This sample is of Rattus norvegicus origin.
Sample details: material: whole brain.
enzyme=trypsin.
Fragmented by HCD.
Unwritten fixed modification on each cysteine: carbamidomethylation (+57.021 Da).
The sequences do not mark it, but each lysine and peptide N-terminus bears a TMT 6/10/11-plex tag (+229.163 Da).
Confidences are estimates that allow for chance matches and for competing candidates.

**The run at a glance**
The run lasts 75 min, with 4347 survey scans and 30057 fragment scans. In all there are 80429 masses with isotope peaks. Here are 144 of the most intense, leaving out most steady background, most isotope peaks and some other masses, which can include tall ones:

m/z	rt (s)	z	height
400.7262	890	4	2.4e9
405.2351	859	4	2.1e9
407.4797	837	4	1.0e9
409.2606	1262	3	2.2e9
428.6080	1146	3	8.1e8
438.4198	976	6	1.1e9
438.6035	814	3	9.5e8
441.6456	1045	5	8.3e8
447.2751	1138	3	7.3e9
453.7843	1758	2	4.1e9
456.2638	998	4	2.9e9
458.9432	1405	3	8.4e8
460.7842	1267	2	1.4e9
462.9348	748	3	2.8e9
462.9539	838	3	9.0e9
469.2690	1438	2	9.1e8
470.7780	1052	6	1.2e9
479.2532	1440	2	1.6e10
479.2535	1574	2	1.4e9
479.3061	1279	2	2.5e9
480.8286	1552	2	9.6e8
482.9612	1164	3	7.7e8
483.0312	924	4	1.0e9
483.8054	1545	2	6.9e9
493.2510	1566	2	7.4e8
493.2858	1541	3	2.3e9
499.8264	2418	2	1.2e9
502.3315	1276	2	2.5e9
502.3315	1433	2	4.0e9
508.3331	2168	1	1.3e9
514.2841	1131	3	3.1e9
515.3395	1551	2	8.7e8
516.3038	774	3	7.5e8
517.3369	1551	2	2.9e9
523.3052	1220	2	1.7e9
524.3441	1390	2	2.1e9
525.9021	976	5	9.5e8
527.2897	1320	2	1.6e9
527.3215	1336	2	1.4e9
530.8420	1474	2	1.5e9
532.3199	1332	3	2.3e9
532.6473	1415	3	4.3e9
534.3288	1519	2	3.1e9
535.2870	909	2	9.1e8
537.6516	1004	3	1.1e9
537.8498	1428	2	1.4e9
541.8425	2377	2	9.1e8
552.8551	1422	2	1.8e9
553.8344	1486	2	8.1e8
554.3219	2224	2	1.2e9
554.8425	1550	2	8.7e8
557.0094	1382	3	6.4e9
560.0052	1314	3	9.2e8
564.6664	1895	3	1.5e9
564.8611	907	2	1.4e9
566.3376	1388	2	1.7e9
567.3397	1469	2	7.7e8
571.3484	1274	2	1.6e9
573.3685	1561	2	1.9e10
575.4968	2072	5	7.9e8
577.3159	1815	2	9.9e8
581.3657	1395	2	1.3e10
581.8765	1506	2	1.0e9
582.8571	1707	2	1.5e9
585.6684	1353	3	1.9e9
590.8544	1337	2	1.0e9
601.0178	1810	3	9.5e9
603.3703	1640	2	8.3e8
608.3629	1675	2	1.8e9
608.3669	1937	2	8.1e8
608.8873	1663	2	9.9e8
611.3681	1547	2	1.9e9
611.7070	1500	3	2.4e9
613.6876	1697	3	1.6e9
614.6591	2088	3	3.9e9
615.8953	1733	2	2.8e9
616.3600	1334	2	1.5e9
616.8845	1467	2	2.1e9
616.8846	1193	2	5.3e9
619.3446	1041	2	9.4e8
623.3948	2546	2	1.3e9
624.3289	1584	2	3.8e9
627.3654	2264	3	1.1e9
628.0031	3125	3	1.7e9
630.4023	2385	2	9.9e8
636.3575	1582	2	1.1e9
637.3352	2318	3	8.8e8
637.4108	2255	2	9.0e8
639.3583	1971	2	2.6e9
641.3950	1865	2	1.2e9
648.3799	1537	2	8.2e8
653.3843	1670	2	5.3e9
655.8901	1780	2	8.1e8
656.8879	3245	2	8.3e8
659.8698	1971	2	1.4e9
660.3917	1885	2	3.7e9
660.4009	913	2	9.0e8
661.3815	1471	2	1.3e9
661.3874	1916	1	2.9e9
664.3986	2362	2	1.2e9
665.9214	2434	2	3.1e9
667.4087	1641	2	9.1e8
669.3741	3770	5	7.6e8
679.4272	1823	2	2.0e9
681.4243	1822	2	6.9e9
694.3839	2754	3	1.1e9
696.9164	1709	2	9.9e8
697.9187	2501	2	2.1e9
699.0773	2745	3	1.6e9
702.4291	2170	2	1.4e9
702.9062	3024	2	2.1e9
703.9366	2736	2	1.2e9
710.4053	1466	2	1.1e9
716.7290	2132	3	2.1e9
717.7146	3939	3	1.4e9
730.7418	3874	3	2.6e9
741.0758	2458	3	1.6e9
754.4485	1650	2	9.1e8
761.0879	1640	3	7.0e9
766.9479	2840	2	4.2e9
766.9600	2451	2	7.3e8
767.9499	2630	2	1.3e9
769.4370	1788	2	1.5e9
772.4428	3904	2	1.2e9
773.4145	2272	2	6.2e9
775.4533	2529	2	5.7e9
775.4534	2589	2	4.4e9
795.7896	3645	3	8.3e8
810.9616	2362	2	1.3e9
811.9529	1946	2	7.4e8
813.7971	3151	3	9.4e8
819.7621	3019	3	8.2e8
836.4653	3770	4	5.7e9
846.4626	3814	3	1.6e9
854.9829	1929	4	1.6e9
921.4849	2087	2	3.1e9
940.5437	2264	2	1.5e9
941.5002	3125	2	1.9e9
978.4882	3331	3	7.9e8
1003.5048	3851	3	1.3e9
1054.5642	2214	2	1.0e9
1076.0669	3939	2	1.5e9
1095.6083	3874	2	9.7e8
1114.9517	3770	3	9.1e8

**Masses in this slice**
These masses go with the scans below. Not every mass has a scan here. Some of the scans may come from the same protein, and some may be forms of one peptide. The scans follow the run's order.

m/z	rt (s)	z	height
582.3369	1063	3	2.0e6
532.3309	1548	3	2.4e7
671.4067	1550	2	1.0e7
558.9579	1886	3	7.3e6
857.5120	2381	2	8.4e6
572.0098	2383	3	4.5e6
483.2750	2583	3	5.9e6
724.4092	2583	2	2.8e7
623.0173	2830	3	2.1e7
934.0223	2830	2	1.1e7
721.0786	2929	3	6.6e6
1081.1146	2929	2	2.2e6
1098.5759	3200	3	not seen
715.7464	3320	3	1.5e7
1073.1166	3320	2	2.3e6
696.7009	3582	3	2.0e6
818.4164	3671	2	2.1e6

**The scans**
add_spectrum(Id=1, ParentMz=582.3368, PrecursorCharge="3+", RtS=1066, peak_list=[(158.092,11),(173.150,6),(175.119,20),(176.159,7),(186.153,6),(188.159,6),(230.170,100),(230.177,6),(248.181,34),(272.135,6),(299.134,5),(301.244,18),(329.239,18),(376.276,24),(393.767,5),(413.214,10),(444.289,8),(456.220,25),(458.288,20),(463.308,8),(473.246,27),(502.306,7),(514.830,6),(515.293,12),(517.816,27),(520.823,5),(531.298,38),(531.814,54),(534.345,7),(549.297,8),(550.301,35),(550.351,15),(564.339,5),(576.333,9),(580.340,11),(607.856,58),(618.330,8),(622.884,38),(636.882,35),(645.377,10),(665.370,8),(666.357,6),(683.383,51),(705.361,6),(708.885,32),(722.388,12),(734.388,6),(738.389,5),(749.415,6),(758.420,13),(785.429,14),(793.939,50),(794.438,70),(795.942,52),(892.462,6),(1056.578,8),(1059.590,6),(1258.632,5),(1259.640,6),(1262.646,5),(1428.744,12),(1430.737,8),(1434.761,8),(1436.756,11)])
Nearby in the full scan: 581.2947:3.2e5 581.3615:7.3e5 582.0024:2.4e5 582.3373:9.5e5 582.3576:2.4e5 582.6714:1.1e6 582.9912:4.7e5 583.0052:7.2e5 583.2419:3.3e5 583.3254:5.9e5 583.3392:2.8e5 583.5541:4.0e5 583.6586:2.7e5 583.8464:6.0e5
Annotated peaks: 175.119 (y1); 473.246 (y5); 683.383 (y7); 520.823 (y8²⁺); 564.339 (y9²⁺); 607.856 (y10²⁺); 665.370 (y11²⁺); 708.885 (y12²⁺); 329.239 (b1); 531.298 (b3); 618.330 (b4); 705.361 (b5); 531.814 (b6²⁺); 580.340 (b7²⁺); 636.882 (b8²⁺); 158.092 (y1-NH3); 272.135 (y3-NH3); 456.220 (y5-NH3); 666.357 (y7-NH3); 301.244 (a1); 576.333 (prec-H2O³⁺); 299.134 (int PSGG); 230.170 (tag ion)
Proposed sequence: VSDSSKPLPSGGR
How sure: 99%

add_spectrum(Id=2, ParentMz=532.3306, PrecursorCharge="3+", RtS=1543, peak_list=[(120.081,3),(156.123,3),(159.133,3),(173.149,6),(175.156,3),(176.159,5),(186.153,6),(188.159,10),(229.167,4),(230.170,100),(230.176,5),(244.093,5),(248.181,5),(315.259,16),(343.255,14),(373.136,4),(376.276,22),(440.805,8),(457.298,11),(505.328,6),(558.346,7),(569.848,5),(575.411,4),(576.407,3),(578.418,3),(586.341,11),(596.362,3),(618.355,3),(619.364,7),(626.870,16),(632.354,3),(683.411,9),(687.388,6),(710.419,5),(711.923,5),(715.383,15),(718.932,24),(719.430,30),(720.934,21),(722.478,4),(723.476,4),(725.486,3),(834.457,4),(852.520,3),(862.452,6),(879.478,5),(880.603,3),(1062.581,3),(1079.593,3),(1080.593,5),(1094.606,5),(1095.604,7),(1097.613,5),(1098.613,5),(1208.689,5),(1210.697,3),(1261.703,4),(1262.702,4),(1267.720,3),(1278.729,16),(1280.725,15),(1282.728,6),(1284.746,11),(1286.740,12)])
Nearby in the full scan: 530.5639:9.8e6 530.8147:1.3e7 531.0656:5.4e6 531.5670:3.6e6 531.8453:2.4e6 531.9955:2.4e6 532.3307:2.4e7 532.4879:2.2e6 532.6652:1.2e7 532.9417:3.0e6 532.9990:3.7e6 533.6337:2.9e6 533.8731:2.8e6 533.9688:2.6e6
Annotated peaks: 376.276 (y1); 880.603 (y3); 440.805 (y3²⁺); 505.328 (y4²⁺); 569.848 (y5²⁺); 626.870 (y6²⁺); 343.255 (b1); 457.298 (b2); 586.341 (b3); 715.383 (b4); 862.452 (b5); 618.355 (y6-NH3²⁺); 315.259 (a1); 558.346 (a3); 687.388 (a4); 834.457 (a5); 373.136 (int NEE); 120.081 (F immonium); 230.170 (tag ion)
Proposed sequence: INEEFKK
How sure: 99%

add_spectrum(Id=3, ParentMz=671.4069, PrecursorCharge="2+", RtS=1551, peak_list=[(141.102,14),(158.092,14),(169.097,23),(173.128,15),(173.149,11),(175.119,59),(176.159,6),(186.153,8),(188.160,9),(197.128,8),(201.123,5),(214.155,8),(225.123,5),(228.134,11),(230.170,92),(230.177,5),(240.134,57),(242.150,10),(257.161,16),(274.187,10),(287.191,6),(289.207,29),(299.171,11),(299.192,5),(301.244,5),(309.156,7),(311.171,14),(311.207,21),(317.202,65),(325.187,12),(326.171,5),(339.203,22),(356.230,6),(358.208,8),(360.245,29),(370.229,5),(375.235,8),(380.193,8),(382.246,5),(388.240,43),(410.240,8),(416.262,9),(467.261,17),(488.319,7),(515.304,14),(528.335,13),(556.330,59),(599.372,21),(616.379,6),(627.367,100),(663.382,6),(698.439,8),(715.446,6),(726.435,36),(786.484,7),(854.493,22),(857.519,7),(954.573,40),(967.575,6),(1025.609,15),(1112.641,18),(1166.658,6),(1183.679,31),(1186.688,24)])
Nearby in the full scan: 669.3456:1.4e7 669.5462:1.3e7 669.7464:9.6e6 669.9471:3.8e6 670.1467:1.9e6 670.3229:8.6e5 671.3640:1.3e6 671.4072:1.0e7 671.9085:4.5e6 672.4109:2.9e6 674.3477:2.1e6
Annotated peaks: 175.119 (y1); 274.187 (y2); 375.235 (y3); 488.319 (y4); 616.379 (y5); 715.446 (y6); 786.484 (y7); 857.519 (y8); 954.573 (y9); 1025.609 (y10); 317.202 (b1); 388.240 (b2); 556.330 (b4); 627.367 (b5); 726.435 (b6); 854.493 (b7); 967.575 (b8); 158.092 (y1-NH3); 257.161 (y2-NH3); 358.208 (y3-NH3); 370.229 (b2-H2O); 289.207 (a1); 360.245 (a2); 528.335 (a4); 599.372 (a5); 698.439 (a6); 141.102 (int AP-CO); 169.097 (int AP); 173.128 (int TV-CO); 201.123 (int TV); 214.155 (int QL-CO); 228.134 (int VQ); 240.134 (int APA); 242.150 (int QL); 299.171 (int AVQ); 311.171 (int APAA); 339.203 (int PAAV); 467.261 (int PAAVQ); 230.170 (tag ion)
Proposed sequence: SAPAAVQLTVR
How sure: 99%

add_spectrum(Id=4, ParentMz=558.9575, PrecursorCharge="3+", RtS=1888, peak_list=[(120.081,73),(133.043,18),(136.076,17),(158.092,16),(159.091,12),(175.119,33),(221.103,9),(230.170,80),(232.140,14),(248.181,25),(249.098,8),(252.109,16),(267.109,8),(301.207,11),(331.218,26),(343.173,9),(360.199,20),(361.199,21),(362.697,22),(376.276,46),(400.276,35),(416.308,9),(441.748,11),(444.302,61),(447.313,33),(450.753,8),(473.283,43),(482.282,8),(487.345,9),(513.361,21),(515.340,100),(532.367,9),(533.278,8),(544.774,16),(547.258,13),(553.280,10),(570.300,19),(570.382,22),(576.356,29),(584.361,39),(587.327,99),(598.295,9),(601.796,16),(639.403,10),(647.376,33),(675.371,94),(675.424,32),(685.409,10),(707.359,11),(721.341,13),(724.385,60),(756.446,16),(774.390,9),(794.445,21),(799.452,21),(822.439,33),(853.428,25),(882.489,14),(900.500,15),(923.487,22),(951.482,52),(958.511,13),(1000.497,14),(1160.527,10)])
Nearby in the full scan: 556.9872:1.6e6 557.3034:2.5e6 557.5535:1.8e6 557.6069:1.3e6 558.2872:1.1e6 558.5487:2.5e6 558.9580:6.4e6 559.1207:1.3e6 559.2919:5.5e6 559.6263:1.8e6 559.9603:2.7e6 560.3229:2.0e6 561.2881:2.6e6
Annotated peaks: 175.119 (y1); 232.140 (y2); 360.199 (y3); 473.283 (y4); 587.327 (y5); 724.385 (y6); 362.697 (y6²⁺); 853.428 (y7); 1000.497 (y8); 1160.527 (y9); 331.218 (b1); 444.302 (b2); 515.340 (b3); 675.371 (b4); 822.439 (b5); 951.482 (b6); 544.774 (b7²⁺); 601.796 (b8²⁺); 158.092 (y1-NH3); 343.173 (y3-NH3); 570.300 (y5-NH3); 707.359 (y6-NH3); 416.308 (a2); 487.345 (a3); 647.376 (a4); 794.445 (a5); 923.487 (a6); 553.280 (prec-NH3³⁺); 249.098 (int EH-H2O); 252.109 (int HN); 267.109 (int EH); 120.081 (F immonium); 133.043 (C(cam) immonium); 230.170 (tag ion)
Proposed sequence: TLACFEHNLQGR
How sure: 99%

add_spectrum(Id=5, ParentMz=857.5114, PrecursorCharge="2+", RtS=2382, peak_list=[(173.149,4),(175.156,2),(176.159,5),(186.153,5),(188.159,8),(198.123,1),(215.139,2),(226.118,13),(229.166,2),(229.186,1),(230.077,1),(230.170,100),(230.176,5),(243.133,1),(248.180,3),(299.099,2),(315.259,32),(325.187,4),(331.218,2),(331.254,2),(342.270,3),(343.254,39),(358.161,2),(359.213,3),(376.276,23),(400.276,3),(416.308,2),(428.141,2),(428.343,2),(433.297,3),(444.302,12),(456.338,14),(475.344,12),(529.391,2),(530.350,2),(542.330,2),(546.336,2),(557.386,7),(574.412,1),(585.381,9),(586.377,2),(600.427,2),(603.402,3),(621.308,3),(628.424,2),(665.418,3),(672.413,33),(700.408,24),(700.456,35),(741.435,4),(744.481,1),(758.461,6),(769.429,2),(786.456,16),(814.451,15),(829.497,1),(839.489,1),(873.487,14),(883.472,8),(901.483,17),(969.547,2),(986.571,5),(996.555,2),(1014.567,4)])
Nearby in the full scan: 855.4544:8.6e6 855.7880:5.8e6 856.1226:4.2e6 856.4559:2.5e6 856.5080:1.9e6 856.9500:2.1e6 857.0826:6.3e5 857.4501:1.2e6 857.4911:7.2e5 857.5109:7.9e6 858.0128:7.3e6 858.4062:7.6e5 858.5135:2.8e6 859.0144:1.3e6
Annotated peaks: 376.276 (y1); 475.344 (y2); 603.402 (y3); 700.456 (y4); 343.254 (b1); 456.338 (b2); 585.381 (b3); 700.408 (b4); 814.451 (b5); 901.483 (b6); 1014.567 (b7); 586.377 (y3-NH3); 883.472 (b6-H2O); 996.555 (b7-H2O); 315.259 (a1); 428.343 (a2); 557.386 (a3); 672.413 (a4); 786.456 (a5); 873.487 (a6); 986.571 (a7); 198.123 (int PQ-CO); 215.139 (int LE-CO); 226.118 (int PQ); 230.077 (int DN); 243.133 (int LE); 325.187 (int PQV); 358.161 (int LED); 230.170 (tag ion)
Proposed sequence: ILEDNSIPQVK
How sure: 99%

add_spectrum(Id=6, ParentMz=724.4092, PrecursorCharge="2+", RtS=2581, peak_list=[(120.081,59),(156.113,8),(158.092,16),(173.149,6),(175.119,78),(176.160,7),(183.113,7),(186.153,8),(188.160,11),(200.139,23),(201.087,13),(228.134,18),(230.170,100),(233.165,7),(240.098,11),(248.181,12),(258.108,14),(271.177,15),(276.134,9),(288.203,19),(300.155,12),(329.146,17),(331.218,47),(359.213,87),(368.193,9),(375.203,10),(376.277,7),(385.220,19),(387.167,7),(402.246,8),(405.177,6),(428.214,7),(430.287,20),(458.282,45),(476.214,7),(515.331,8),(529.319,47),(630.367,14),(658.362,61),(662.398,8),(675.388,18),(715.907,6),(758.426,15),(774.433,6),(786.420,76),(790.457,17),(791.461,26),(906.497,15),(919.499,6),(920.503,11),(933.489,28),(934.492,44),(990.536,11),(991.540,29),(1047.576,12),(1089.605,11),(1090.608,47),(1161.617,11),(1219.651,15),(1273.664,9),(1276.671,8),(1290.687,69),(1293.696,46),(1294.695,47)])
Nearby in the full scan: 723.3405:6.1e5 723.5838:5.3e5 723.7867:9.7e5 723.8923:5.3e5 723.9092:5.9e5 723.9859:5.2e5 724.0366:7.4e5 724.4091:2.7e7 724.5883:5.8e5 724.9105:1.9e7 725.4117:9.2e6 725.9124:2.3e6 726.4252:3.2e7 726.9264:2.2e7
Annotated peaks: 175.119 (y1); 288.203 (y2); 402.246 (y3); 515.331 (y4); 662.398 (y5); 790.457 (y6); 919.499 (y7); 990.536 (y8); 1089.605 (y9); 359.213 (b1); 458.282 (b2); 529.319 (b3); 658.362 (b4); 786.420 (b5); 933.489 (b6); 158.092 (y1-NH3); 271.177 (y2-NH3); 385.220 (y3-NH3); 331.218 (a1); 430.287 (a2); 630.367 (a4); 758.426 (a5); 200.139 (int LN-CO); 201.087 (int AE); 228.134 (int LN); 240.098 (int EQ-H2O); 258.108 (int EQ); 276.134 (int QF); 300.155 (int VAE); 329.146 (int AEQ); 375.203 (int FLN); 387.167 (int EQF-H2O); 405.177 (int EQF); 428.214 (int VAEQ); 476.214 (int AEQF); 120.081 (F immonium); 230.170 (tag ion)
Proposed sequence: EVAEQFLNIR
How sure: 99%

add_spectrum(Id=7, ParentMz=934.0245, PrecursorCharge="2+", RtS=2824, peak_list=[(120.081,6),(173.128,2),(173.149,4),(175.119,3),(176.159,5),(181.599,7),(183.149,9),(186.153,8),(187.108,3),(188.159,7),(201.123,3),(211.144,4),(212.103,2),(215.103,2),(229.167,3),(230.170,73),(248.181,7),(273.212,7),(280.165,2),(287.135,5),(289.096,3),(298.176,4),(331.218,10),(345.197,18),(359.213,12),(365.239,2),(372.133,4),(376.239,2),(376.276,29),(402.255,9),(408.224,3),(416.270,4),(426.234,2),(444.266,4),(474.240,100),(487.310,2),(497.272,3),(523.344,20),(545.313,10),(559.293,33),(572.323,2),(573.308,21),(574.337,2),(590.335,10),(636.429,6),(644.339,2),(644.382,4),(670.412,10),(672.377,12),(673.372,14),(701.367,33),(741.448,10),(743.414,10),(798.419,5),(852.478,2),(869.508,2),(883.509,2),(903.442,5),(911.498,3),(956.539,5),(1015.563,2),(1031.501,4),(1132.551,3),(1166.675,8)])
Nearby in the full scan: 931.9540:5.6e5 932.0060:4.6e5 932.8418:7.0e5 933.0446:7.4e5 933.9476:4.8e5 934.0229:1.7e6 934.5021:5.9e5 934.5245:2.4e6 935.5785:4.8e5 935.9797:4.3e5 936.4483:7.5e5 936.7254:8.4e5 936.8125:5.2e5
Annotated peaks: 376.276 (y1); 523.344 (y2); 670.412 (y3); 741.448 (y4); 869.508 (y5); 956.539 (y6); 1166.675 (y8); 359.213 (b1); 474.240 (b2); 573.308 (b3); 701.367 (b4); 798.419 (b5); 911.498 (b6); 852.478 (y5-NH3); 331.218 (a1); 545.313 (a3); 673.372 (a4); 883.509 (a6); 173.128 (int LS-CO); 183.149 (int PL-CO); 187.108 (int DV-CO); 201.123 (int LS); 211.144 (int PL); 215.103 (int DV); 280.165 (int PLS-H2O); 287.135 (int SQA); 298.176 (int PLS); 426.234 (int QPLS); 497.272 (int PLSQA); 644.339 (int PLSQAF); 120.081 (F immonium); 230.170 (tag ion)
Proposed sequence: EDVQPLSQAFFK
How sure: 99%

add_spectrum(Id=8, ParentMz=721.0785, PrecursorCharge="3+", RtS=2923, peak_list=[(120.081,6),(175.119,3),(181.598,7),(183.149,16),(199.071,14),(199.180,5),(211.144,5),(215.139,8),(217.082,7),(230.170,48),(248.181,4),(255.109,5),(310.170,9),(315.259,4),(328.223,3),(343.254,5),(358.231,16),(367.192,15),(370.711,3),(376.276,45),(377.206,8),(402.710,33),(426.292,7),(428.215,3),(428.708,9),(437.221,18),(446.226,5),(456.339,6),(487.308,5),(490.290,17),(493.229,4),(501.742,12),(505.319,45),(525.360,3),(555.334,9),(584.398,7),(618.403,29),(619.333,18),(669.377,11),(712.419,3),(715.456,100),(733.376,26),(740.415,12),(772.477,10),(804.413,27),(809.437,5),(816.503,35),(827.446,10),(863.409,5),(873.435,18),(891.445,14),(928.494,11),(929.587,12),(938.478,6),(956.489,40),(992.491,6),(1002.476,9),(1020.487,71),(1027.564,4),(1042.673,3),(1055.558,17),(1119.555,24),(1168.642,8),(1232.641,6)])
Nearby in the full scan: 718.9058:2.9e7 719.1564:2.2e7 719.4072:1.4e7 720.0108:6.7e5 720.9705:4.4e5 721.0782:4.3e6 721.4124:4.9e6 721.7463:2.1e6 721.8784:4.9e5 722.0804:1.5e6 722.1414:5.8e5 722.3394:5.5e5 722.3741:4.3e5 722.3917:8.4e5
Annotated peaks: 376.276 (y1); 505.319 (y2); 618.403 (y3); 715.456 (y4); 358.231 (y4²⁺); 816.503 (y5); 929.587 (y6); 1042.673 (y7); 377.206 (b1); 490.290 (b2); 619.333 (b3); 733.376 (b4); 804.413 (b5); 891.445 (b6); 1020.487 (b7); 1119.555 (b8); 1232.641 (b9); 487.308 (y2-H2O); 426.292 (b2-CH4SO); 555.334 (b3-CH4SO); 669.377 (b4-CH4SO); 740.415 (b5-CH4SO); 827.446 (b6-CH4SO); 873.435 (b6-H2O); 956.489 (b7-CH4SO); 1002.476 (b7-H2O); 1055.558 (b8-CH4SO); 1168.642 (b9-CH4SO); 992.491 (a7); 183.149 (int PL-CO); 199.071 (int SE-H2O); 211.144 (int PL); 215.139 (int IT); 217.082 (int SE); 328.223 (int LIT); 428.215 (int IENA); 230.170 (tag ion)
Proposed sequence: M[+15.9949]IENASEVLITPLEK
How sure: 99%

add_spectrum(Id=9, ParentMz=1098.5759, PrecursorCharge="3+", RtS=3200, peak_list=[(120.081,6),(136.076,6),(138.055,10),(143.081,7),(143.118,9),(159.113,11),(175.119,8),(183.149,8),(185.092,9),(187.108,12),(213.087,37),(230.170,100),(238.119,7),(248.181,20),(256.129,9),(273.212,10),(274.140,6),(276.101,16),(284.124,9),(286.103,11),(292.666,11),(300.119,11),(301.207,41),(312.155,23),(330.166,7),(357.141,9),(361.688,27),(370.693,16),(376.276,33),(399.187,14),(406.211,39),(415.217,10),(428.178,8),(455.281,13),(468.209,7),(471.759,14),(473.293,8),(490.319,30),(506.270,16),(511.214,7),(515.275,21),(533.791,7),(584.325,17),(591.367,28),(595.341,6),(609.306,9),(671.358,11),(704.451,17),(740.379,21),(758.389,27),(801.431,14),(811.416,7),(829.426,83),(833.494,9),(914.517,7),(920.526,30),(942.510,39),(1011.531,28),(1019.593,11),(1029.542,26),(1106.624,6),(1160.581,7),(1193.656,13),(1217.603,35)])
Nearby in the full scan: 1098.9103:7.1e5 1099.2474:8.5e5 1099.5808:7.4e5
Annotated peaks: 376.276 (y1); 490.319 (y2); 591.367 (y3); 704.451 (y4); 833.494 (y5); 920.526 (y6); 1019.593 (y7); 1106.624 (y8); 1193.656 (y9); 301.207 (b1); 455.281 (b3); 584.325 (b4); 671.358 (b5); 758.389 (b6); 829.426 (b7); 942.510 (b8); 1029.542 (b9); 1160.581 (b10); 1217.603 (b11); 473.293 (y2-NH3); 740.379 (b6-H2O); 811.416 (b7-H2O); 1011.531 (b9-H2O); 273.212 (a1); 801.431 (a7); 914.517 (a8); 159.113 (int VS-CO); 185.092 (int SP); 187.108 (int VS); 213.087 (int PD); 256.129 (int SVS-H2O); 274.140 (int SVS); 276.101 (int SMG); 284.124 (int PGE); 300.119 (int SPD); 312.155 (int PDV); 330.166 (int SEL); 399.187 (int SPDV); 230.170 (tag ion)
Proposed sequence: APGESSAISMGIVSVSSPDVSSVSELTNK
How sure: 99%

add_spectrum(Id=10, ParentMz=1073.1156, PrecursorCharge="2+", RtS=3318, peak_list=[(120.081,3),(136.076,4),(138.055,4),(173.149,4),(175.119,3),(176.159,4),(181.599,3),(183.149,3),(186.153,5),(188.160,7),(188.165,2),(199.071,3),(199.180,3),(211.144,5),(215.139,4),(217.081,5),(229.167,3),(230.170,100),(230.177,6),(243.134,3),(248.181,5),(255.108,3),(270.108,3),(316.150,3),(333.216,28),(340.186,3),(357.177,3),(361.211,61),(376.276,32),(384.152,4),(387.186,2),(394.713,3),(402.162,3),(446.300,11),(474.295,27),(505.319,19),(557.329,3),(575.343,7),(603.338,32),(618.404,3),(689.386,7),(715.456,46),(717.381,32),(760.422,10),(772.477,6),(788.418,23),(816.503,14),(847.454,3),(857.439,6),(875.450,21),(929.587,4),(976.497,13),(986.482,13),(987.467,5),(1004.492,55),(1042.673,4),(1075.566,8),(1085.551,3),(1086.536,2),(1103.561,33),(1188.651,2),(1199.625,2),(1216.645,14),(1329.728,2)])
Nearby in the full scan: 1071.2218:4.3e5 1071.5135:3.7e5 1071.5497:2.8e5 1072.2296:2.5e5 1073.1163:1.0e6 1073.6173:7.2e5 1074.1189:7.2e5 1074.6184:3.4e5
Against scan 8, this peptide measures about 16.00 Da lighter. Shared peaks include that scan's y1, y2, y3, y4, y5, y6 and y7. Moved by the same mass: that scan's b1 to 361.211, b2 to 474.295, b3 to 603.338, b4 to 717.381, b5 to 788.418.
Annotated peaks: 376.276 (y1); 505.319 (y2); 618.404 (y3); 715.456 (y4); 816.503 (y5); 929.587 (y6); 1042.673 (y7); 361.211 (b1); 474.295 (b2); 603.338 (b3); 717.381 (b4); 788.418 (b5); 875.450 (b6); 1004.492 (b7); 1103.561 (b8); 1216.645 (b9); 1329.728 (b10); 857.439 (b6-H2O); 986.482 (b7-H2O); 987.467 (b7-NH3); 1085.551 (b8-H2O); 1086.536 (b8-NH3); 1199.625 (b9-NH3); 333.216 (a1); 446.300 (a2); 575.343 (a3); 689.386 (a4); 760.422 (a5); 847.454 (a6); 976.497 (a7); 1075.566 (a8); 1188.651 (a9); 183.149 (int PL-CO); 199.071 (int SE-H2O); 211.144 (int PL); 215.139 (int IT); 217.081 (int SE); 243.134 (int IE); 316.150 (int SEV); 340.186 (int PLE); 357.177 (int IEN); 387.186 (int ASEV); 402.162 (int ENAS); 230.170 (tag ion)
Proposed sequence: MIENASEVLITPLEK
How sure: 99%

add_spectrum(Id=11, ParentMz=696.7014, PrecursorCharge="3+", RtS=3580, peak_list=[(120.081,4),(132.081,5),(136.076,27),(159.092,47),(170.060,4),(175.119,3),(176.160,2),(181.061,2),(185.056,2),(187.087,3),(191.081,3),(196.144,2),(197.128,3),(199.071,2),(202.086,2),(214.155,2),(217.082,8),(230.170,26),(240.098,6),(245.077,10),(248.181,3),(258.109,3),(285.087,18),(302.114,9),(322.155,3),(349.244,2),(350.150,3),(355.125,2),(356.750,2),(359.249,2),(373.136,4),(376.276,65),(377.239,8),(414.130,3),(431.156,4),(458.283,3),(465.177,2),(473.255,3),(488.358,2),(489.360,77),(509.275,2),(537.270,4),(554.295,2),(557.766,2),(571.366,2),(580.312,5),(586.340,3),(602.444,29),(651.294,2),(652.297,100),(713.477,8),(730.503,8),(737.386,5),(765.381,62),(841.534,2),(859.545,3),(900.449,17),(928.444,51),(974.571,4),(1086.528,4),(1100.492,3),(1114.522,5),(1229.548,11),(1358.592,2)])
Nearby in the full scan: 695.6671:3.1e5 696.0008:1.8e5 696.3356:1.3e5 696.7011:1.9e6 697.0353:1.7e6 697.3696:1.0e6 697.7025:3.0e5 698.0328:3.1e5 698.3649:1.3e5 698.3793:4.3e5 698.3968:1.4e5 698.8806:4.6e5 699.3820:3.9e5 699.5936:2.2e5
Annotated peaks: 376.276 (y1); 489.360 (y2); 602.444 (y3); 730.503 (y4); 859.545 (y5); 974.571 (y6); 377.239 (b1); 537.270 (b2); 652.297 (b3); 765.381 (b4); 928.444 (b5); 1114.522 (b6); 1229.548 (b7); 1358.592 (b8); 359.249 (y1-NH3); 713.477 (y4-NH3); 841.534 (y5-H2O); 349.244 (a1); 509.275 (a2); 737.386 (a4); 900.449 (a5); 1086.528 (a6); 217.082 (int DE-CO); 240.098 (int EQ-H2O); 245.077 (int DE); 258.109 (int EQ); 302.114 (int WD); 322.155 (int YW-CO); 350.150 (int YW); 355.125 (int DEQ-H2O); 373.136 (int DEQ); 431.156 (int WDE); 465.177 (int YWD); 120.081 (F immonium); 136.076 (Y immonium); 159.092 (W immonium); 230.170 (tag ion)
Proposed sequence: FCDLYWDEQLLK
How sure: 99%

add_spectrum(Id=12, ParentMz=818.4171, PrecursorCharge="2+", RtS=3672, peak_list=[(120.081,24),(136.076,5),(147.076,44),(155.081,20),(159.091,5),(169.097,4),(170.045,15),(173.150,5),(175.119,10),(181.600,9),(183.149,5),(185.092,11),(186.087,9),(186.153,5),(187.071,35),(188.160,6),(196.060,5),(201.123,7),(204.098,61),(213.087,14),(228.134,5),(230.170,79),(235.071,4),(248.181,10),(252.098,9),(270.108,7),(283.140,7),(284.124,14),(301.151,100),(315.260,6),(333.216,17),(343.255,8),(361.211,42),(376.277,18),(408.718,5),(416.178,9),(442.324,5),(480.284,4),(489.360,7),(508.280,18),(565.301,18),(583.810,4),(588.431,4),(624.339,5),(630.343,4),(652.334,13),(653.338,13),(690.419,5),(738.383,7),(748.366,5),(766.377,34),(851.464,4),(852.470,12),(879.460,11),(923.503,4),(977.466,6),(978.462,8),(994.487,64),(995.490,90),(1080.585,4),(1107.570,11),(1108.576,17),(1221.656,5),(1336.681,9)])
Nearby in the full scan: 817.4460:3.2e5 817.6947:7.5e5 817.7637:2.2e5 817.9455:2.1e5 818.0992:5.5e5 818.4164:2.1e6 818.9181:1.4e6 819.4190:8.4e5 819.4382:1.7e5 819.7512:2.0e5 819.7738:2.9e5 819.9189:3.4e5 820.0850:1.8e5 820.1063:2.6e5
Annotated peaks: 147.076 (y1); 204.098 (y2); 301.151 (y3); 416.178 (y4); 361.211 (b1); 508.280 (b2); 565.301 (b3); 652.334 (b4); 766.377 (b5); 879.460 (b6); 994.487 (b7); 1107.570 (b8); 186.087 (y2-H2O); 187.071 (y2-NH3); 283.140 (y3-H2O); 284.124 (y3-NH3); 624.339 (y6-H2O); 748.366 (b5-H2O); 977.466 (b7-NH3); 333.216 (a1); 480.284 (a2); 738.383 (a5); 851.464 (a6); 155.081 (int PG); 185.092 (int DP-CO); 213.087 (int DP); 228.134 (int NL); 270.108 (int DPG); 120.081 (F immonium); 230.170 (tag ion)
Proposed sequence: MFGSNLDLLDPGQ
How sure: 99%

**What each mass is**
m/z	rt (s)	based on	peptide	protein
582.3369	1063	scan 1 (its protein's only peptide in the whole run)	VSDSSKPLPSGGR	Mast4 (rests on one peptide)
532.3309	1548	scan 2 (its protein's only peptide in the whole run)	INEEFKK	Lyrm7 (rests on one peptide)
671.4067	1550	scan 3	SAPAAVQLTVR	Pdhb
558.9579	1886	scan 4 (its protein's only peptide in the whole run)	TLACFEHNLQGR	Ostm1 (rests on one peptide)
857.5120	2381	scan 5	ILEDNSIPQVK	Pdhb
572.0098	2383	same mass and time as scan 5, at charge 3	ILEDNSIPQVK	Pdhb
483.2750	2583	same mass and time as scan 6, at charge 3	EVAEQFLNIR	Uqcrc2
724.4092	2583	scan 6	EVAEQFLNIR	Uqcrc2
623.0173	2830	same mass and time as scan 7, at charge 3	EDVQPLSQAFFK	Abca8a
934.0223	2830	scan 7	EDVQPLSQAFFK	Abca8a
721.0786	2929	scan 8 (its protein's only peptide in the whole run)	M[+15.9949]IENASEVLITPLEK	Arhgap26 (rests on one peptide)
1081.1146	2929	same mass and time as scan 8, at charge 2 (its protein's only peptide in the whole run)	M[+15.9949]IENASEVLITPLEK	Arhgap26 (rests on one peptide)
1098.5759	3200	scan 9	APGESSAISMGIVSVSSPDVSSVSELTNK	Hectd1
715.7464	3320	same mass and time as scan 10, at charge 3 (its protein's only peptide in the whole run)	MIENASEVLITPLEK	Arhgap26 (rests on one peptide)
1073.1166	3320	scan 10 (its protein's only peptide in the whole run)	MIENASEVLITPLEK	Arhgap26 (rests on one peptide)
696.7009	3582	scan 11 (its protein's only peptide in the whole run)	FCDLYWDEQLLK	Kndc1 (rests on one peptide)
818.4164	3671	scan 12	MFGSNLDLLDPGQ	Prkar2a

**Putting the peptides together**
- Scans 3 and 5: 2 peptides of Pyruvate dehydrogenase E1 component subunit beta, mitochondrial (Pdhb, P49432). These scans cover residues 26-36 and 337-347 of its 359 residues.